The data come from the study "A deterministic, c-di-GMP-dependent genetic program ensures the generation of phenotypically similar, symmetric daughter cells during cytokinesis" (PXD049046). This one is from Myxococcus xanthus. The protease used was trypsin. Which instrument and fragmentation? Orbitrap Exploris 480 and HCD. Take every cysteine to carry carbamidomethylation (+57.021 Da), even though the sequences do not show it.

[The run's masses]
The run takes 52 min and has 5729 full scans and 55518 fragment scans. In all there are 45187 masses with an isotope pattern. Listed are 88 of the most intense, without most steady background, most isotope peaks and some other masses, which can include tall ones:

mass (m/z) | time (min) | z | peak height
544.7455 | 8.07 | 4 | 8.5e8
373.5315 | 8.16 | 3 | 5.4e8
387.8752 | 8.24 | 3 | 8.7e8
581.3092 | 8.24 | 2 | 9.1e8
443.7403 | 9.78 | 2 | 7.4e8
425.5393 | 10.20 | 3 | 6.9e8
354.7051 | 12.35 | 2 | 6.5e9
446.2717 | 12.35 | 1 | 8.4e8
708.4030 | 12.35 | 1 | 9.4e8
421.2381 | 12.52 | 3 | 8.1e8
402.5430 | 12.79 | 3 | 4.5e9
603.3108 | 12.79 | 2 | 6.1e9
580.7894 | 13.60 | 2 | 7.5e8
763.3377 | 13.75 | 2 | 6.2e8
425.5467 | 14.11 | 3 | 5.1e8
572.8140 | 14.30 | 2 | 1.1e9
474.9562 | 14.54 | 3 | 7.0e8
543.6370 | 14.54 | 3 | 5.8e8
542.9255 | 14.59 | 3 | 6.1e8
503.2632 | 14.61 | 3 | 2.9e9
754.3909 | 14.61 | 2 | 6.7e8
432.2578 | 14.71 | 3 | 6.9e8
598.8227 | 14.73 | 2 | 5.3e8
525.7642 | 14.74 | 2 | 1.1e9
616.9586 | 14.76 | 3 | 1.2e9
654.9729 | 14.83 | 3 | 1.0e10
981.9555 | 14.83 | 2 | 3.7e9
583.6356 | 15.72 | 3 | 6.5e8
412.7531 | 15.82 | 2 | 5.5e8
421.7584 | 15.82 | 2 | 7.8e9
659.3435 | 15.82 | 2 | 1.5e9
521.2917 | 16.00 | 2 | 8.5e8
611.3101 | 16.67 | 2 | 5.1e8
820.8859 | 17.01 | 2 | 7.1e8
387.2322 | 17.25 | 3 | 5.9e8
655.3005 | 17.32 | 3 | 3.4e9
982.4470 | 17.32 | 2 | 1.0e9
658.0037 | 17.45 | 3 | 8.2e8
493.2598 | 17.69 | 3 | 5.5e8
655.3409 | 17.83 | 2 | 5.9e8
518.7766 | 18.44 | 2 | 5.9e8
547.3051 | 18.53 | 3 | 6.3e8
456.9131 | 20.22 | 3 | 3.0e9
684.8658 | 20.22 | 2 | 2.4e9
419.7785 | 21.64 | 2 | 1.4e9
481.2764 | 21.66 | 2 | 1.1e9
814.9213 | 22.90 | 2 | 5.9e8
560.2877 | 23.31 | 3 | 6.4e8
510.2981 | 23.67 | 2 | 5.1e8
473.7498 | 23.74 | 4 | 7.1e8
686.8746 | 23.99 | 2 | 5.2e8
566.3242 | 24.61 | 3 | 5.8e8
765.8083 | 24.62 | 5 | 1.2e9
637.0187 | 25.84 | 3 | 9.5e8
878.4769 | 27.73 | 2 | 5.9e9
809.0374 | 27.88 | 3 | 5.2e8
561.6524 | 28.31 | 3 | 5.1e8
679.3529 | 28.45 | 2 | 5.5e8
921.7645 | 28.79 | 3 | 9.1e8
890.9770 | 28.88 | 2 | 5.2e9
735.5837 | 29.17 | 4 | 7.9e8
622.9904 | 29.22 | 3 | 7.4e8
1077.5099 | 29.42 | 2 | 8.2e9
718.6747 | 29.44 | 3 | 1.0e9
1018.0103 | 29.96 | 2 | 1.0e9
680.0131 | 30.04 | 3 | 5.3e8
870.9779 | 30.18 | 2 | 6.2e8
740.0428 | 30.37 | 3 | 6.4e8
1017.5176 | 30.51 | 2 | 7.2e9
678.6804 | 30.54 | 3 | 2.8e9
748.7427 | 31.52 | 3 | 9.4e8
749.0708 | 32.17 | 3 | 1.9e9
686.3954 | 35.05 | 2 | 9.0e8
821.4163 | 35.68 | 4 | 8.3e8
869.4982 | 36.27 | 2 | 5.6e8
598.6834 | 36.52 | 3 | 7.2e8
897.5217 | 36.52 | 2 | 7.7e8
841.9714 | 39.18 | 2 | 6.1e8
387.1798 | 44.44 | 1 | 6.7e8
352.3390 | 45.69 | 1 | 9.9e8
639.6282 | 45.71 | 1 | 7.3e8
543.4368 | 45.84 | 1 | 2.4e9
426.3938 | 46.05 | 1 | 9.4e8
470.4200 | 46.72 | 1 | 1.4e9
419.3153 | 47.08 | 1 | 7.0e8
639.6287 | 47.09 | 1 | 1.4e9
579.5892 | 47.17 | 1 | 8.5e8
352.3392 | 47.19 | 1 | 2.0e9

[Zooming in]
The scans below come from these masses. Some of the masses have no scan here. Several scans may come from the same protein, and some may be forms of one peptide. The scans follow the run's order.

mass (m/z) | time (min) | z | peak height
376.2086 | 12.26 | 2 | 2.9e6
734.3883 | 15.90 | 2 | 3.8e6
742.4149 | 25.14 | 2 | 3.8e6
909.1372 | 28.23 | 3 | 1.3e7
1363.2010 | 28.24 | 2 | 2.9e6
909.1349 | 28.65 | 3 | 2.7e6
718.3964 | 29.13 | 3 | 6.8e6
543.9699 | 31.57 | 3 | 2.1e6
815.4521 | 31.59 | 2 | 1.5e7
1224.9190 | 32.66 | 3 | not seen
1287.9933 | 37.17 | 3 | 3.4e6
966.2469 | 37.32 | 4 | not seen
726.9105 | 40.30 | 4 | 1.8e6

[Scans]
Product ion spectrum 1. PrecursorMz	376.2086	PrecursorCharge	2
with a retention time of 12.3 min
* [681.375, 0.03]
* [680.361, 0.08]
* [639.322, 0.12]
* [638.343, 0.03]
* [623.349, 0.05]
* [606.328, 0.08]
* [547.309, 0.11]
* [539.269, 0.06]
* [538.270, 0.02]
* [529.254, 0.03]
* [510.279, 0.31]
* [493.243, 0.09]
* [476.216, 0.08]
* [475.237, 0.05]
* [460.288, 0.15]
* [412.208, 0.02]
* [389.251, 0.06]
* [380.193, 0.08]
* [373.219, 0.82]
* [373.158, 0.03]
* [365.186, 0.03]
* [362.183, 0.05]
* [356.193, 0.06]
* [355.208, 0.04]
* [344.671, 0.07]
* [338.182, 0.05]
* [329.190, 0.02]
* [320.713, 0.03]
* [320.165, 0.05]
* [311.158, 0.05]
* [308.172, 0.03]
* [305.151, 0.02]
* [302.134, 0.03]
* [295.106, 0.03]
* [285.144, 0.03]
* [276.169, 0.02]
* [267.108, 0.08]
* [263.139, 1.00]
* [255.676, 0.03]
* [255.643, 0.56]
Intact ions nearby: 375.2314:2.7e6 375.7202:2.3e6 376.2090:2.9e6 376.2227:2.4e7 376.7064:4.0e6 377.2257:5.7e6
Best match: AGYATLR 0.90
Protein: Lipoprotein (MXAN_0522, Q1DEY2)
Peak assignments:
* [681.375, 0.03] "n/a"
* [680.361, 0.08] "y6"
* [639.322, 0.12] "n/a"
* [638.343, 0.03] "n/a"
* [623.349, 0.05] "y5"
* [606.328, 0.08] "y5-NH3"
* [547.309, 0.11] "n/a"
* [539.269, 0.06] "n/a"
* [538.270, 0.02] "n/a"
* [529.254, 0.03] "n/a"
* [510.279, 0.31] "n/a"
* [493.243, 0.09] "n/a"
* [476.216, 0.08] "n/a"
* [475.237, 0.05] "n/a"
* [460.288, 0.15] "y4"
* [412.208, 0.02] "n/a"
* [389.251, 0.06] "y3"
* [380.193, 0.08] "n/a"
* [373.219, 0.82] "n/a"
* [373.158, 0.03] "n/a"
* [365.186, 0.03] "n/a"
* [362.183, 0.05] "n/a"
* [356.193, 0.06] "n/a"
* [355.208, 0.04] "n/a"
* [344.671, 0.07] "n/a"
* [338.182, 0.05] "n/a"
* [329.190, 0.02] "n/a"
* [320.713, 0.03] "n/a"
* [320.165, 0.05] "n/a"
* [311.158, 0.05] "n/a"
* [308.172, 0.03] "n/a"
* [305.151, 0.02] "n/a"
* [302.134, 0.03] "n/a"
* [295.106, 0.03] "n/a"
* [285.144, 0.03] "n/a"
* [276.169, 0.02] "n/a"
* [267.108, 0.08] "n/a"
* [263.139, 1.00] "n/a"
* [255.676, 0.03] "n/a"
* [255.643, 0.56] "n/a"

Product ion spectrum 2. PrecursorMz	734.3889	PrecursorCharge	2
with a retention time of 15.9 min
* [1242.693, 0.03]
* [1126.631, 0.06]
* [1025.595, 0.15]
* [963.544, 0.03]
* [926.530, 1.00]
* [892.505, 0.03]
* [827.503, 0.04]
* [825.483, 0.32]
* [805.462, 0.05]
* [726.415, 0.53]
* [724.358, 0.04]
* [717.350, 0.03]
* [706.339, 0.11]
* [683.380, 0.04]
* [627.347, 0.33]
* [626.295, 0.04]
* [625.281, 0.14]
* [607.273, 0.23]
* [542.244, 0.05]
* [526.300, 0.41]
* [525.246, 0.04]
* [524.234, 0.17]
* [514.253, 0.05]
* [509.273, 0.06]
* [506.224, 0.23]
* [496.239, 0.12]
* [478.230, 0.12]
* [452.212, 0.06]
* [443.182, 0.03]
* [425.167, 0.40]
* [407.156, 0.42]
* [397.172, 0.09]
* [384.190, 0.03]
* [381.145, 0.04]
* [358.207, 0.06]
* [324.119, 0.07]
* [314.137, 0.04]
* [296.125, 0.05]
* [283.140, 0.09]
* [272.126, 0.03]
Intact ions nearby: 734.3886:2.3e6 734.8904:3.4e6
Best match: EPDTVTVVTPANPK 0.99
Protein: Lipoprotein (MXAN_0522, Q1DEY2)
Peak assignments:
* [1242.693, 0.03] "n/a"
* [1126.631, 0.06] "y11"
* [1025.595, 0.15] "y10"
* [963.544, 0.03] "n/a"
* [926.530, 1.00] "y9"
* [892.505, 0.03] "n/a"
* [827.503, 0.04] "n/a"
* [825.483, 0.32] "y8"
* [805.462, 0.05] "n/a"
* [726.415, 0.53] "y7"
* [724.358, 0.04] "b7-H2O"
* [717.350, 0.03] "n/a"
* [706.339, 0.11] "n/a"
* [683.380, 0.04] "n/a"
* [627.347, 0.33] "y6"
* [626.295, 0.04] "n/a"
* [625.281, 0.14] "b6-H2O"
* [607.273, 0.23] "n/a"
* [542.244, 0.05] "b5"
* [526.300, 0.41] "y5"
* [525.246, 0.04] "n/a"
* [524.234, 0.17] "b5-H2O"
* [514.253, 0.05] "a5"
* [509.273, 0.06] "y5-NH3"
* [506.224, 0.23] "n/a"
* [496.239, 0.12] "n/a"
* [478.230, 0.12] "n/a"
* [452.212, 0.06] "n/a"
* [443.182, 0.03] "b4"
* [425.167, 0.40] "b4-H2O"
* [407.156, 0.42] "n/a"
* [397.172, 0.09] "n/a"
* [384.190, 0.03] "int TPAN"
* [381.145, 0.04] "n/a"
* [358.207, 0.06] "y3"
* [324.119, 0.07] "b3-H2O"
* [314.137, 0.04] "a3"
* [296.125, 0.05] "n/a"
* [283.140, 0.09] "int PAN"
* [272.126, 0.03] "n/a"

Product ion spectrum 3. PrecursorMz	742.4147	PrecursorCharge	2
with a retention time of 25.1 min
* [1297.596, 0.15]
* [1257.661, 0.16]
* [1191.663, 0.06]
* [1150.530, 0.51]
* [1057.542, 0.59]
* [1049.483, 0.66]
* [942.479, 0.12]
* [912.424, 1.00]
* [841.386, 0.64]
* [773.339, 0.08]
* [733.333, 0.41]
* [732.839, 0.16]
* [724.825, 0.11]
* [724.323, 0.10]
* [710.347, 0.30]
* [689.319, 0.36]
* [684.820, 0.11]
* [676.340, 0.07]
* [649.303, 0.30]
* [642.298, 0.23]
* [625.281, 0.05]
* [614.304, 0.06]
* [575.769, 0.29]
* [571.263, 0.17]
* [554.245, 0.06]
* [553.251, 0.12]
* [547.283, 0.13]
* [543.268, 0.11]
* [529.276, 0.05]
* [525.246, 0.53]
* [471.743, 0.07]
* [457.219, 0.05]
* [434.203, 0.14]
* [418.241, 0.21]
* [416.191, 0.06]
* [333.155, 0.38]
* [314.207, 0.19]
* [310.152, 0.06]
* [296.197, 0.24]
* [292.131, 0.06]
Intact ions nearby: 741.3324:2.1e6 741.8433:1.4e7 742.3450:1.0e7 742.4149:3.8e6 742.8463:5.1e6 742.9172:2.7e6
Best match: LISLPYSRPQNVP 0.70
Protein: Lipoprotein (MXAN_0522, Q1DEY2), if the peptide is right
Peak assignments:
* [1297.596, 0.15] "n/a"
* [1257.661, 0.16] "y11"
* [1191.663, 0.06] "n/a"
* [1150.530, 0.51] "n/a"
* [1057.542, 0.59] "y9"
* [1049.483, 0.66] "n/a"
* [942.479, 0.12] "y8-H2O"
* [912.424, 1.00] "n/a"
* [841.386, 0.64] "n/a"
* [773.339, 0.08] "n/a"
* [733.333, 0.41] "n/a"
* [732.839, 0.16] "n/a"
* [724.825, 0.11] "n/a"
* [724.323, 0.10] "n/a"
* [710.347, 0.30] "n/a"
* [689.319, 0.36] "n/a"
* [684.820, 0.11] "n/a"
* [676.340, 0.07] "n/a"
* [649.303, 0.30] "n/a"
* [642.298, 0.23] "n/a"
* [625.281, 0.05] "n/a"
* [614.304, 0.06] "n/a"
* [575.769, 0.29] "n/a"
* [571.263, 0.17] "n/a"
* [554.245, 0.06] "n/a"
* [553.251, 0.12] "n/a"
* [547.283, 0.13] "n/a"
* [543.268, 0.11] "n/a"
* [529.276, 0.05] "y9++"
* [525.246, 0.53] "n/a"
* [471.743, 0.07] "y8-H2O++"
* [457.219, 0.05] "n/a"
* [434.203, 0.14] "n/a"
* [418.241, 0.21] "n/a"
* [416.191, 0.06] "n/a"
* [333.155, 0.38] "n/a"
* [314.207, 0.19] "b3"
* [310.152, 0.06] "n/a"
* [296.197, 0.24] "b3-H2O"
* [292.131, 0.06] "n/a"

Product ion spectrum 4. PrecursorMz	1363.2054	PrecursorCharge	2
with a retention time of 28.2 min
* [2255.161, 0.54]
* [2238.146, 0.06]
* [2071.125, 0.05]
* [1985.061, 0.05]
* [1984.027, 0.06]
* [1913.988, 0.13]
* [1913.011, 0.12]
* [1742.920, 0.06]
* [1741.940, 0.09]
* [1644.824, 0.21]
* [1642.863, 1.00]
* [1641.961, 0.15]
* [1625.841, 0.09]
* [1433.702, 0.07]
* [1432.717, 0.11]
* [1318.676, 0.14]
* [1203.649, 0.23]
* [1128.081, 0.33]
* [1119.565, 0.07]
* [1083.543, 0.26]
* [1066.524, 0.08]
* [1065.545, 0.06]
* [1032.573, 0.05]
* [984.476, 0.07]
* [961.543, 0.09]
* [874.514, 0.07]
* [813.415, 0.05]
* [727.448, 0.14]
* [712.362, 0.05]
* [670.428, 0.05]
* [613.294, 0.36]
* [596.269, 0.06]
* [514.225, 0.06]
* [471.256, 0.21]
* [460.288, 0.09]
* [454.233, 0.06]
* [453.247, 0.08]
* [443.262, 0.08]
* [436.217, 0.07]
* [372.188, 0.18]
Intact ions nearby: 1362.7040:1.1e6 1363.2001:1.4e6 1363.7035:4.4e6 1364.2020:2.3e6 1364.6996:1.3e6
Best match: ATAQVPSSAGNVPINN[Deamidated]GNASFGPITLAR 0.98
Protein: Lipoprotein (MXAN_0522, Q1DEY2)
Peak assignments:
* [2255.161, 0.54] "y23"
* [2238.146, 0.06] "n/a"
* [2071.125, 0.05] "n/a"
* [1985.061, 0.05] "n/a"
* [1984.027, 0.06] "y20"
* [1913.988, 0.13] "n/a"
* [1913.011, 0.12] "y19"
* [1742.920, 0.06] "n/a"
* [1741.940, 0.09] "y17"
* [1644.824, 0.21] "n/a"
* [1642.863, 1.00] "y16"
* [1641.961, 0.15] "n/a"
* [1625.841, 0.09] "y16-NH3"
* [1433.702, 0.07] "n/a"
* [1432.717, 0.11] "y14"
* [1318.676, 0.14] "y13"
* [1203.649, 0.23] "y12"
* [1128.081, 0.33] "y23++"
* [1119.565, 0.07] "y23-NH3++"
* [1083.543, 0.26] "b12"
* [1066.524, 0.08] "b12-NH3"
* [1065.545, 0.06] "b12-H2O"
* [1032.573, 0.05] "y10"
* [984.476, 0.07] "b11"
* [961.543, 0.09] "y9"
* [874.514, 0.07] "y8"
* [813.415, 0.05] "b9"
* [727.448, 0.14] "y7"
* [712.362, 0.05] "n/a"
* [670.428, 0.05] "y6"
* [613.294, 0.36] "n/a"
* [596.269, 0.06] "n/a"
* [514.225, 0.06] "int PSSAGN"
* [471.256, 0.21] "b5"
* [460.288, 0.09] "y4"
* [454.233, 0.06] "b5-NH3"
* [453.247, 0.08] "b5-H2O"
* [443.262, 0.08] "y4-NH3"
* [436.217, 0.07] "n/a"
* [372.188, 0.18] "b4"

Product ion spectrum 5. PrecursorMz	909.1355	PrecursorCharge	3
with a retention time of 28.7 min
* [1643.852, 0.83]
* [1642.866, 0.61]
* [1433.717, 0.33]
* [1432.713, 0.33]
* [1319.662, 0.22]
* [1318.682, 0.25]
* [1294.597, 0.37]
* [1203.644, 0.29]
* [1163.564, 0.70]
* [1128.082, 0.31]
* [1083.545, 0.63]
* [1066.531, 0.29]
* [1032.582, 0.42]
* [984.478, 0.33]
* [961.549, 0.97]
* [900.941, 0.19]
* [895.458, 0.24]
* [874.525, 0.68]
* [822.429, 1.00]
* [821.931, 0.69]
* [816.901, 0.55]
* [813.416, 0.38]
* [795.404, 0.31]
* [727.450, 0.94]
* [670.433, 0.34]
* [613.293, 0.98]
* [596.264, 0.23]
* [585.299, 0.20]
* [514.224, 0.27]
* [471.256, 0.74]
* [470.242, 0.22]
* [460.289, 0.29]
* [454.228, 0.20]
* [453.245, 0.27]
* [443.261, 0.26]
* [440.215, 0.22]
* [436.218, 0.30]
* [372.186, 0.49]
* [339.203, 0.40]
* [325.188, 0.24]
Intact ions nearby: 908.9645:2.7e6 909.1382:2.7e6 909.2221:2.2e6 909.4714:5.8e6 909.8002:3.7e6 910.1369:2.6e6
The same neutral mass as scan 4, at another charge and at about the same time. Shared peaks include scan 4's y8, y9, y10, y12, y13, y14, y16 and y23++.
Best match: ATAQVPSSAGNVPINN[Deamidated]GNASFGPITLAR 0.95
Protein: Lipoprotein (MXAN_0522, Q1DEY2)
Peak assignments:
* [1643.852, 0.83] "n/a"
* [1642.866, 0.61] "y16"
* [1433.717, 0.33] "y14 iso1"
* [1432.713, 0.33] "y14"
* [1319.662, 0.22] "n/a"
* [1318.682, 0.25] "y13"
* [1294.597, 0.37] "n/a"
* [1203.644, 0.29] "y12"
* [1163.564, 0.70] "b13-NH3"
* [1128.082, 0.31] "y23++"
* [1083.545, 0.63] "b12"
* [1066.531, 0.29] "b12-NH3"
* [1032.582, 0.42] "y10"
* [984.478, 0.33] "b11"
* [961.549, 0.97] "y9"
* [900.941, 0.19] "n/a"
* [895.458, 0.24] "n/a"
* [874.525, 0.68] "y8"
* [822.429, 1.00] "y16++ iso1"
* [821.931, 0.69] "y16++"
* [816.901, 0.55] "n/a"
* [813.416, 0.38] "b9"
* [795.404, 0.31] "b9-H2O"
* [727.450, 0.94] "y7"
* [670.433, 0.34] "y6"
* [613.293, 0.98] "n/a"
* [596.264, 0.23] "n/a"
* [585.299, 0.20] "n/a"
* [514.224, 0.27] "int PSSAGN"
* [471.256, 0.74] "b5"
* [470.242, 0.22] "n/a"
* [460.289, 0.29] "y4"
* [454.228, 0.20] "b5-NH3"
* [453.245, 0.27] "b5-H2O"
* [443.261, 0.26] "y4-NH3"
* [440.215, 0.22] "int PINN[Deamidated]"
* [436.218, 0.30] "n/a"
* [372.186, 0.49] "b4"
* [339.203, 0.40] "n/a"
* [325.188, 0.24] "int QVP"

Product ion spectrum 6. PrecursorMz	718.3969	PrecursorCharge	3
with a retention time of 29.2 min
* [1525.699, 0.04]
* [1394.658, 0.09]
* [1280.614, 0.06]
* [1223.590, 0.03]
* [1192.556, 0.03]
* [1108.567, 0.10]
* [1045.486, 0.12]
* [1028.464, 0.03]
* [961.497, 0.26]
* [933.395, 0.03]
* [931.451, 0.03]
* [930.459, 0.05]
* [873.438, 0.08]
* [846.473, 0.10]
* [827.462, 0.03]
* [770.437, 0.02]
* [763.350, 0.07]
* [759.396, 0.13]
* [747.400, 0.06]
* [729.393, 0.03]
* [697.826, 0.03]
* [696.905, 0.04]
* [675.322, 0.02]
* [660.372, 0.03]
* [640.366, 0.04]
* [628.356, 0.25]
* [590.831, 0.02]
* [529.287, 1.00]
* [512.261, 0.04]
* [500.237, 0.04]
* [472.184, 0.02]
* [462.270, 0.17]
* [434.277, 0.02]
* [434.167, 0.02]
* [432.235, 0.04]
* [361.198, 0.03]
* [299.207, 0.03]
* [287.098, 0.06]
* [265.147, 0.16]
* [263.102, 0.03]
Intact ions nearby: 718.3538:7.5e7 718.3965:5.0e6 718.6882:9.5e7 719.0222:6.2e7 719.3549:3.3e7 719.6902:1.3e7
Best match: LDGTLNFLVVTPQGRPAAGAR 0.90
Protein: Lipoprotein (MXAN_0522, Q1DEY2)
Peak assignments:
* [1525.699, 0.04] "n/a"
* [1394.658, 0.09] "n/a"
* [1280.614, 0.06] "n/a"
* [1223.590, 0.03] "n/a"
* [1192.556, 0.03] "n/a"
* [1108.567, 0.10] "n/a"
* [1045.486, 0.12] "n/a"
* [1028.464, 0.03] "n/a"
* [961.497, 0.26] "n/a"
* [933.395, 0.03] "n/a"
* [931.451, 0.03] "n/a"
* [930.459, 0.05] "n/a"
* [873.438, 0.08] "n/a"
* [846.473, 0.10] "n/a"
* [827.462, 0.03] "y16++"
* [770.437, 0.02] "y15++"
* [763.350, 0.07] "n/a"
* [759.396, 0.13] "n/a"
* [747.400, 0.06] "n/a"
* [729.393, 0.03] "n/a"
* [697.826, 0.03] "n/a"
* [696.905, 0.04] "y14++"
* [675.322, 0.02] "n/a"
* [660.372, 0.03] "n/a"
* [640.366, 0.04] "y13++"
* [628.356, 0.25] "n/a"
* [590.831, 0.02] "y12++"
* [529.287, 1.00] "n/a"
* [512.261, 0.04] "n/a"
* [500.237, 0.04] "n/a"
* [472.184, 0.02] "n/a"
* [462.270, 0.17] "n/a"
* [434.277, 0.02] "n/a"
* [434.167, 0.02] "n/a"
* [432.235, 0.04] "n/a"
* [361.198, 0.03] "n/a"
* [299.207, 0.03] "n/a"
* [287.098, 0.06] "n/a"
* [265.147, 0.16] "n/a"
* [263.102, 0.03] "n/a"
Further peaks fit a co-eluting peptide: KGIYPTSVDFNGNMVPAWR, charge 3, m/z 718.03; its peaks: 299.207 (b3), 361.198 (y2), 432.235 (y3), 462.270 (b4), 529.287 (y4), 628.356 (y5), 660.372 (b6), 747.400 (b7), 759.396 (y6), 846.473 (b8), 873.438 (y7), 930.459 (y8), 961.497 (b9), 1108.567 (b10)

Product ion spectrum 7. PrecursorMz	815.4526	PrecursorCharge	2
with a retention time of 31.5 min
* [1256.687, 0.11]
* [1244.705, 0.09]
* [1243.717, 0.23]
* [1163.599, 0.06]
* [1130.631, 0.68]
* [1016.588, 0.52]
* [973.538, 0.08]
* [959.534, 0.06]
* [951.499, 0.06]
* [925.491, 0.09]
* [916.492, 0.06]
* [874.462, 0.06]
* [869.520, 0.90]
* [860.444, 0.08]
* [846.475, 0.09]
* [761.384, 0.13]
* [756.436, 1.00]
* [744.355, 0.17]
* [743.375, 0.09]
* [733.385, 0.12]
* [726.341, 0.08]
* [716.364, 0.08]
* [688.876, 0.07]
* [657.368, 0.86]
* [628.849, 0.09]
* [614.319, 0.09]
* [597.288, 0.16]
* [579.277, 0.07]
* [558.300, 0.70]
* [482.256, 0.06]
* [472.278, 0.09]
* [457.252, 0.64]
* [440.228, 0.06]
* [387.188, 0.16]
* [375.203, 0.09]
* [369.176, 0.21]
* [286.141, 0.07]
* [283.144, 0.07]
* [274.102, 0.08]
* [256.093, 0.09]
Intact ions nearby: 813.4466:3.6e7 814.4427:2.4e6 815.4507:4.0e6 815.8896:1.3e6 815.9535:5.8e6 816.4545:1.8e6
Best match: LDGTLNFLVVTPQGR 0.99
Protein: Lipoprotein (MXAN_0522, Q1DEY2)
Peak assignments:
* [1256.687, 0.11] "n/a"
* [1244.705, 0.09] "n/a"
* [1243.717, 0.23] "y11"
* [1163.599, 0.06] "n/a"
* [1130.631, 0.68] "y10"
* [1016.588, 0.52] "y9"
* [973.538, 0.08] "b9"
* [959.534, 0.06] "n/a"
* [951.499, 0.06] "n/a"
* [925.491, 0.09] "n/a"
* [916.492, 0.06] "n/a"
* [874.462, 0.06] "b8"
* [869.520, 0.90] "y8"
* [860.444, 0.08] "n/a"
* [846.475, 0.09] "a8"
* [761.384, 0.13] "b7"
* [756.436, 1.00] "y7"
* [744.355, 0.17] "b7-NH3"
* [743.375, 0.09] "b7-H2O"
* [733.385, 0.12] "a7"
* [726.341, 0.08] "n/a"
* [716.364, 0.08] "n/a"
* [688.876, 0.07] "n/a"
* [657.368, 0.86] "y6"
* [628.849, 0.09] "n/a"
* [614.319, 0.09] "b6"
* [597.288, 0.16] "b6-NH3"
* [579.277, 0.07] "n/a"
* [558.300, 0.70] "y5"
* [482.256, 0.06] "b5-H2O"
* [472.278, 0.09] "n/a"
* [457.252, 0.64] "y4"
* [440.228, 0.06] "y4-NH3"
* [387.188, 0.16] "b4"
* [375.203, 0.09] "int LNF"
* [369.176, 0.21] "b4-H2O"
* [286.141, 0.07] "b3"
* [283.144, 0.07] "n/a"
* [274.102, 0.08] "int DGT"
* [256.093, 0.09] "int DGT-H2O"

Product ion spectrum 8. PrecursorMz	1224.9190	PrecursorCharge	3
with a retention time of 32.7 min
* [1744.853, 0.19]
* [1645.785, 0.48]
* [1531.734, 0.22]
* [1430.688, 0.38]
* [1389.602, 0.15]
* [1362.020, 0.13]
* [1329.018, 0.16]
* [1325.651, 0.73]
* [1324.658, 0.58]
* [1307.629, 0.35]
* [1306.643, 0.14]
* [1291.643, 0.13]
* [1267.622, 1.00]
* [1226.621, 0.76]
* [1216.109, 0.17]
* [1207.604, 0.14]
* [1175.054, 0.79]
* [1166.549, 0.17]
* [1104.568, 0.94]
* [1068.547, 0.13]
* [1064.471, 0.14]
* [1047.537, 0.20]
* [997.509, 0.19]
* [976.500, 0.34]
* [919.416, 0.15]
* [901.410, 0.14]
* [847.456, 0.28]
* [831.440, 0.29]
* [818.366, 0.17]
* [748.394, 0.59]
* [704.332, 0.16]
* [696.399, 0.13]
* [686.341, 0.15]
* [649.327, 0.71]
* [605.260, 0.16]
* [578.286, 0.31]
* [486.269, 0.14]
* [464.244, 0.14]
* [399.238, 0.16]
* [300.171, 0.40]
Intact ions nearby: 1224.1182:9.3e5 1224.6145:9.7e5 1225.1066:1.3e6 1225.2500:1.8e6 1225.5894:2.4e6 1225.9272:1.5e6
Best match: LWVSPIDANGDGVPETGGYVNTYYGAEVVANSTTR 0.99
Protein: Lipoprotein (MXAN_0522, Q1DEY2)
Peak assignments:
* [1744.853, 0.19] "y16"
* [1645.785, 0.48] "y15"
* [1531.734, 0.22] "y14"
* [1430.688, 0.38] "y13"
* [1389.602, 0.15] "n/a"
* [1362.020, 0.13] "n/a"
* [1329.018, 0.16] "n/a"
* [1325.651, 0.73] "b13 iso1"
* [1324.658, 0.58] "b13"
* [1307.629, 0.35] "b13-NH3"
* [1306.643, 0.14] "b13-H2O"
* [1291.643, 0.13] "n/a"
* [1267.622, 1.00] "y12"
* [1226.621, 0.76] "n/a"
* [1216.109, 0.17] "n/a"
* [1207.604, 0.14] "n/a"
* [1175.054, 0.79] "y22++"
* [1166.549, 0.17] "y22-NH3++"
* [1104.568, 0.94] "y11"
* [1068.547, 0.13] "n/a"
* [1064.471, 0.14] "n/a"
* [1047.537, 0.20] "y10"
* [997.509, 0.19] "n/a"
* [976.500, 0.34] "y9"
* [919.416, 0.15] "n/a"
* [901.410, 0.14] "n/a"
* [847.456, 0.28] "y8"
* [831.440, 0.29] "n/a"
* [818.366, 0.17] "n/a"
* [748.394, 0.59] "y7"
* [704.332, 0.16] "n/a"
* [696.399, 0.13] "b6"
* [686.341, 0.15] "n/a"
* [649.327, 0.71] "y6"
* [605.260, 0.16] "n/a"
* [578.286, 0.31] "y5"
* [486.269, 0.14] "b4"
* [464.244, 0.14] "y4"
* [399.238, 0.16] "b3"
* [300.171, 0.40] "b2"

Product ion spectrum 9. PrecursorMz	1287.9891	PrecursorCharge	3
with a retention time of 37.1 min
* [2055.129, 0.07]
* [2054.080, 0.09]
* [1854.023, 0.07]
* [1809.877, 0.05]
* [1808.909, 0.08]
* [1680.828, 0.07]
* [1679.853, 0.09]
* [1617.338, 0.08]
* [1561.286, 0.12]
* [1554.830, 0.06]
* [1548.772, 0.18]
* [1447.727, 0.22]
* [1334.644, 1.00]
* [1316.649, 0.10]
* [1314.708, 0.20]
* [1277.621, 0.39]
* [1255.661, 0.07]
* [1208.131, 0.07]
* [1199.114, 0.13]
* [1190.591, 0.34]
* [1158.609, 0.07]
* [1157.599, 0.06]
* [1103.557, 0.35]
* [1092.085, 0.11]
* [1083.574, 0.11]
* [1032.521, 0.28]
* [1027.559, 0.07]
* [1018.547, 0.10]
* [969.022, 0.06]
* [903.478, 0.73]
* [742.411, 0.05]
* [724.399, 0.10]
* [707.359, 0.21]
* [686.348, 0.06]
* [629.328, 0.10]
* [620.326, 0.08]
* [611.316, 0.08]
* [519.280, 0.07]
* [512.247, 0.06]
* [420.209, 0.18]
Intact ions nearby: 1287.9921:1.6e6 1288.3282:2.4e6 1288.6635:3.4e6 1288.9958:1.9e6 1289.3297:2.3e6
Best match: GTVSGQVLSTDLRPLTEVTVEMTIGSSAEPVSTVSDAK 0.99
Protein: Lipoprotein (MXAN_0522, Q1DEY2)
Peak assignments:
* [2055.129, 0.07] "n/a"
* [2054.080, 0.09] "n/a"
* [1854.023, 0.07] "n/a"
* [1809.877, 0.05] "n/a"
* [1808.909, 0.08] "n/a"
* [1680.828, 0.07] "n/a"
* [1679.853, 0.09] "n/a"
* [1617.338, 0.08] "y31++"
* [1561.286, 0.12] "n/a"
* [1554.830, 0.06] "n/a"
* [1548.772, 0.18] "y16"
* [1447.727, 0.22] "y15"
* [1334.644, 1.00] "y14"
* [1316.649, 0.10] "y14-H2O"
* [1314.708, 0.20] "b13"
* [1277.621, 0.39] "y13"
* [1255.661, 0.07] "b24-H2O++"
* [1208.131, 0.07] "b23++"
* [1199.114, 0.13] "b23-H2O++"
* [1190.591, 0.34] "y12"
* [1158.609, 0.07] "b12"
* [1157.599, 0.06] "b22++"
* [1103.557, 0.35] "y11"
* [1092.085, 0.11] "b21++"
* [1083.574, 0.11] "b21-NH3++"
* [1032.521, 0.28] "y10"
* [1027.559, 0.07] "b20++"
* [1018.547, 0.10] "b20-H2O++"
* [969.022, 0.06] "b19-H2O++"
* [903.478, 0.73] "y9"
* [742.411, 0.05] "b8"
* [724.399, 0.10] "b8-H2O"
* [707.359, 0.21] "y7"
* [686.348, 0.06] "n/a"
* [629.328, 0.10] "b7"
* [620.326, 0.08] "y6"
* [611.316, 0.08] "b7-H2O"
* [519.280, 0.07] "y5"
* [512.247, 0.06] "b6-H2O"
* [420.209, 0.18] "y4"

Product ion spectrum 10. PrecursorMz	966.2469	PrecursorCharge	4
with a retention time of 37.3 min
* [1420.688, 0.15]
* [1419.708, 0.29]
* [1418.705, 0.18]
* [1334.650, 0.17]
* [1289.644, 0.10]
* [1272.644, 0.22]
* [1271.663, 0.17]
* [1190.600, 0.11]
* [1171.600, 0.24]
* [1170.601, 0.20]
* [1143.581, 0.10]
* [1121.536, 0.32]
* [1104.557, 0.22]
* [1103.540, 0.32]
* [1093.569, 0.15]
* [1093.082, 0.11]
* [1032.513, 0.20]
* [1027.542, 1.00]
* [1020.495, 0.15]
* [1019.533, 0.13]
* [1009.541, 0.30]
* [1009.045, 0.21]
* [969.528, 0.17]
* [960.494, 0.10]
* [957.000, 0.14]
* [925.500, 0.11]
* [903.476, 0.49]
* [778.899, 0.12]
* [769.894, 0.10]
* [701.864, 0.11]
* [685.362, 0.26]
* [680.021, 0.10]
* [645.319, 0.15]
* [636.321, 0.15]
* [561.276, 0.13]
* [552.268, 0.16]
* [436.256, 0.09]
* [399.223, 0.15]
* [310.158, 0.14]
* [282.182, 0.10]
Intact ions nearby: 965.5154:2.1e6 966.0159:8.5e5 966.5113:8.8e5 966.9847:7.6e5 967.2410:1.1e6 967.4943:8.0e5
Same neutral mass as scan 9, in a different charge state and at about the same time. Recurring here: that scan's b20++, y9, y10, y11, y12 and y14.
Best match: GTVSGQVLSTDLRPLTEVTVEMTIGSSAEPVSTVSDAK 0.60
Protein: Lipoprotein (MXAN_0522, Q1DEY2), if the peptide is right
Peak assignments:
* [1420.688, 0.15] "n/a"
* [1419.708, 0.29] "n/a"
* [1418.705, 0.18] "n/a"
* [1334.650, 0.17] "y14"
* [1289.644, 0.10] "n/a"
* [1272.644, 0.22] "n/a"
* [1271.663, 0.17] "n/a"
* [1190.600, 0.11] "y12"
* [1171.600, 0.24] "n/a"
* [1170.601, 0.20] "n/a"
* [1143.581, 0.10] "n/a"
* [1121.536, 0.32] "n/a"
* [1104.557, 0.22] "n/a"
* [1103.540, 0.32] "y11"
* [1093.569, 0.15] "n/a"
* [1093.082, 0.11] "n/a"
* [1032.513, 0.20] "y10"
* [1027.542, 1.00] "b20++"
* [1020.495, 0.15] "n/a"
* [1019.533, 0.13] "n/a"
* [1009.541, 0.30] "n/a"
* [1009.045, 0.21] "n/a"
* [969.528, 0.17] "b19-NH3++"
* [960.494, 0.10] "n/a"
* [957.000, 0.14] "n/a"
* [925.500, 0.11] "n/a"
* [903.476, 0.49] "y9"
* [778.899, 0.12] "n/a"
* [769.894, 0.10] "n/a"
* [701.864, 0.11] "n/a"
* [685.362, 0.26] "n/a"
* [680.021, 0.10] "n/a"
* [645.319, 0.15] "n/a"
* [636.321, 0.15] "n/a"
* [561.276, 0.13] "n/a"
* [552.268, 0.16] "n/a"
* [436.256, 0.09] "n/a"
* [399.223, 0.15] "n/a"
* [310.158, 0.14] "n/a"
* [282.182, 0.10] "n/a"

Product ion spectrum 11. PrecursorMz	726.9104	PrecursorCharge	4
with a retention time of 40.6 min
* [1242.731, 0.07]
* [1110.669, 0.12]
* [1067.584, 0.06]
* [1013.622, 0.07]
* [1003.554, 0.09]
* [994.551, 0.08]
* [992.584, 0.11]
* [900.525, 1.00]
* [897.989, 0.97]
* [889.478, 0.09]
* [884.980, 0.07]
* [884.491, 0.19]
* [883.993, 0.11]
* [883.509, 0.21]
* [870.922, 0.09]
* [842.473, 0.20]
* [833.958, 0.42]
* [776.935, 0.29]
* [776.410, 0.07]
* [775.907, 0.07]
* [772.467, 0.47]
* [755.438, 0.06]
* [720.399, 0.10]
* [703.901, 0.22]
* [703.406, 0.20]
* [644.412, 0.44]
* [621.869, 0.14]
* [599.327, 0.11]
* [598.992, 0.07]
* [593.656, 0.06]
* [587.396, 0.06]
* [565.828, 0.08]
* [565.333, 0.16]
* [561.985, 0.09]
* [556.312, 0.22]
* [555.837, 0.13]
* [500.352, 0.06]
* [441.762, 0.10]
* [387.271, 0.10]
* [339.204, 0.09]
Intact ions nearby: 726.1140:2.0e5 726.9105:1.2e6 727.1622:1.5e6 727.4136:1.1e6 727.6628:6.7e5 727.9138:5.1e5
Best match: NLVRPGELIHLYFNQPIQQGSLLVR 0.99
Protein: Lipoprotein (MXAN_0522, Q1DEY2)
Peak assignments:
* [1242.731, 0.07] "b11"
* [1110.669, 0.12] "y10"
* [1067.584, 0.06] "n/a"
* [1013.622, 0.07] "y9"
* [1003.554, 0.09] "n/a"
* [994.551, 0.08] "b17-NH3++"
* [992.584, 0.11] "b9"
* [900.525, 1.00] "y8"
* [897.989, 0.97] "b15++"
* [889.478, 0.09] "b15-NH3++"
* [884.980, 0.07] "n/a"
* [884.491, 0.19] "n/a"
* [883.993, 0.11] "n/a"
* [883.509, 0.21] "y8-NH3"
* [870.922, 0.09] "n/a"
* [842.473, 0.20] "n/a"
* [833.958, 0.42] "b14++"
* [776.935, 0.29] "b13++"
* [776.410, 0.07] "n/a"
* [775.907, 0.07] "n/a"
* [772.467, 0.47] "y7"
* [755.438, 0.06] "y7-NH3"
* [720.399, 0.10] "n/a"
* [703.901, 0.22] "n/a"
* [703.406, 0.20] "b12++"
* [644.412, 0.44] "y6"
* [621.869, 0.14] "b11++"
* [599.327, 0.11] "b15+++ iso1"
* [598.992, 0.07] "b15+++"
* [593.656, 0.06] "n/a"
* [587.396, 0.06] "y5"
* [565.828, 0.08] "n/a"
* [565.333, 0.16] "b10++"
* [561.985, 0.09] "n/a"
* [556.312, 0.22] "b14+++"
* [555.837, 0.13] "y10++"
* [500.352, 0.06] "y4"
* [441.762, 0.10] "y8-H2O++"
* [387.271, 0.10] "y3"
* [339.204, 0.09] "int QPI"

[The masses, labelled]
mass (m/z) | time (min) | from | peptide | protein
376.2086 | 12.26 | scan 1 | AGYATLR | Lipoprotein (Q1DEY2)
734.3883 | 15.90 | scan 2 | EPDTVTVVTPANPK | Lipoprotein (Q1DEY2)
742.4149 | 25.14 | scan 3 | LISLPYSRPQNVP (uncertain) | Lipoprotein (Q1DEY2), if the peptide is right
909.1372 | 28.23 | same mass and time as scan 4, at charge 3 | ATAQVPSSAGNVPINN[Deamidated]GNASFGPITLAR | Lipoprotein (Q1DEY2)
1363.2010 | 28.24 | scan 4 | ATAQVPSSAGNVPINN[Deamidated]GNASFGPITLAR | Lipoprotein (Q1DEY2)
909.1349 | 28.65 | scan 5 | ATAQVPSSAGNVPINN[Deamidated]GNASFGPITLAR | Lipoprotein (Q1DEY2)
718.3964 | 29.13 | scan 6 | LDGTLNFLVVTPQGRPAAGAR | Lipoprotein (Q1DEY2)
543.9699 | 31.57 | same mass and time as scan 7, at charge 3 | LDGTLNFLVVTPQGR | Lipoprotein (Q1DEY2)
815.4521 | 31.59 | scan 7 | LDGTLNFLVVTPQGR | Lipoprotein (Q1DEY2)
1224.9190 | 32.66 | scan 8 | LWVSPIDANGDGVPETGGYVNTYYGAEVVANSTTR | Lipoprotein (Q1DEY2)
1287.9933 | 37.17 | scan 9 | GTVSGQVLSTDLRPLTEVTVEMTIGSSAEPVSTVSDAK | Lipoprotein (Q1DEY2)
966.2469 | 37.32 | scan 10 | GTVSGQVLSTDLRPLTEVTVEMTIGSSAEPVSTVSDAK (uncertain) | Lipoprotein (Q1DEY2), if the peptide is right
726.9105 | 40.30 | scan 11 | NLVRPGELIHLYFNQPIQQGSLLVR | Lipoprotein (Q1DEY2)

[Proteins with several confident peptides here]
- Scans 1, 2, 4, 5, 6, 7, 8, 9 and 11: 8 peptides of Lipoprotein (MXAN_0522, Q1DEY2). These scans cover residues 36-87, 108-163, 222-256 and 292-316 of its 548 residues. Scans 3 and 10 may belong here too.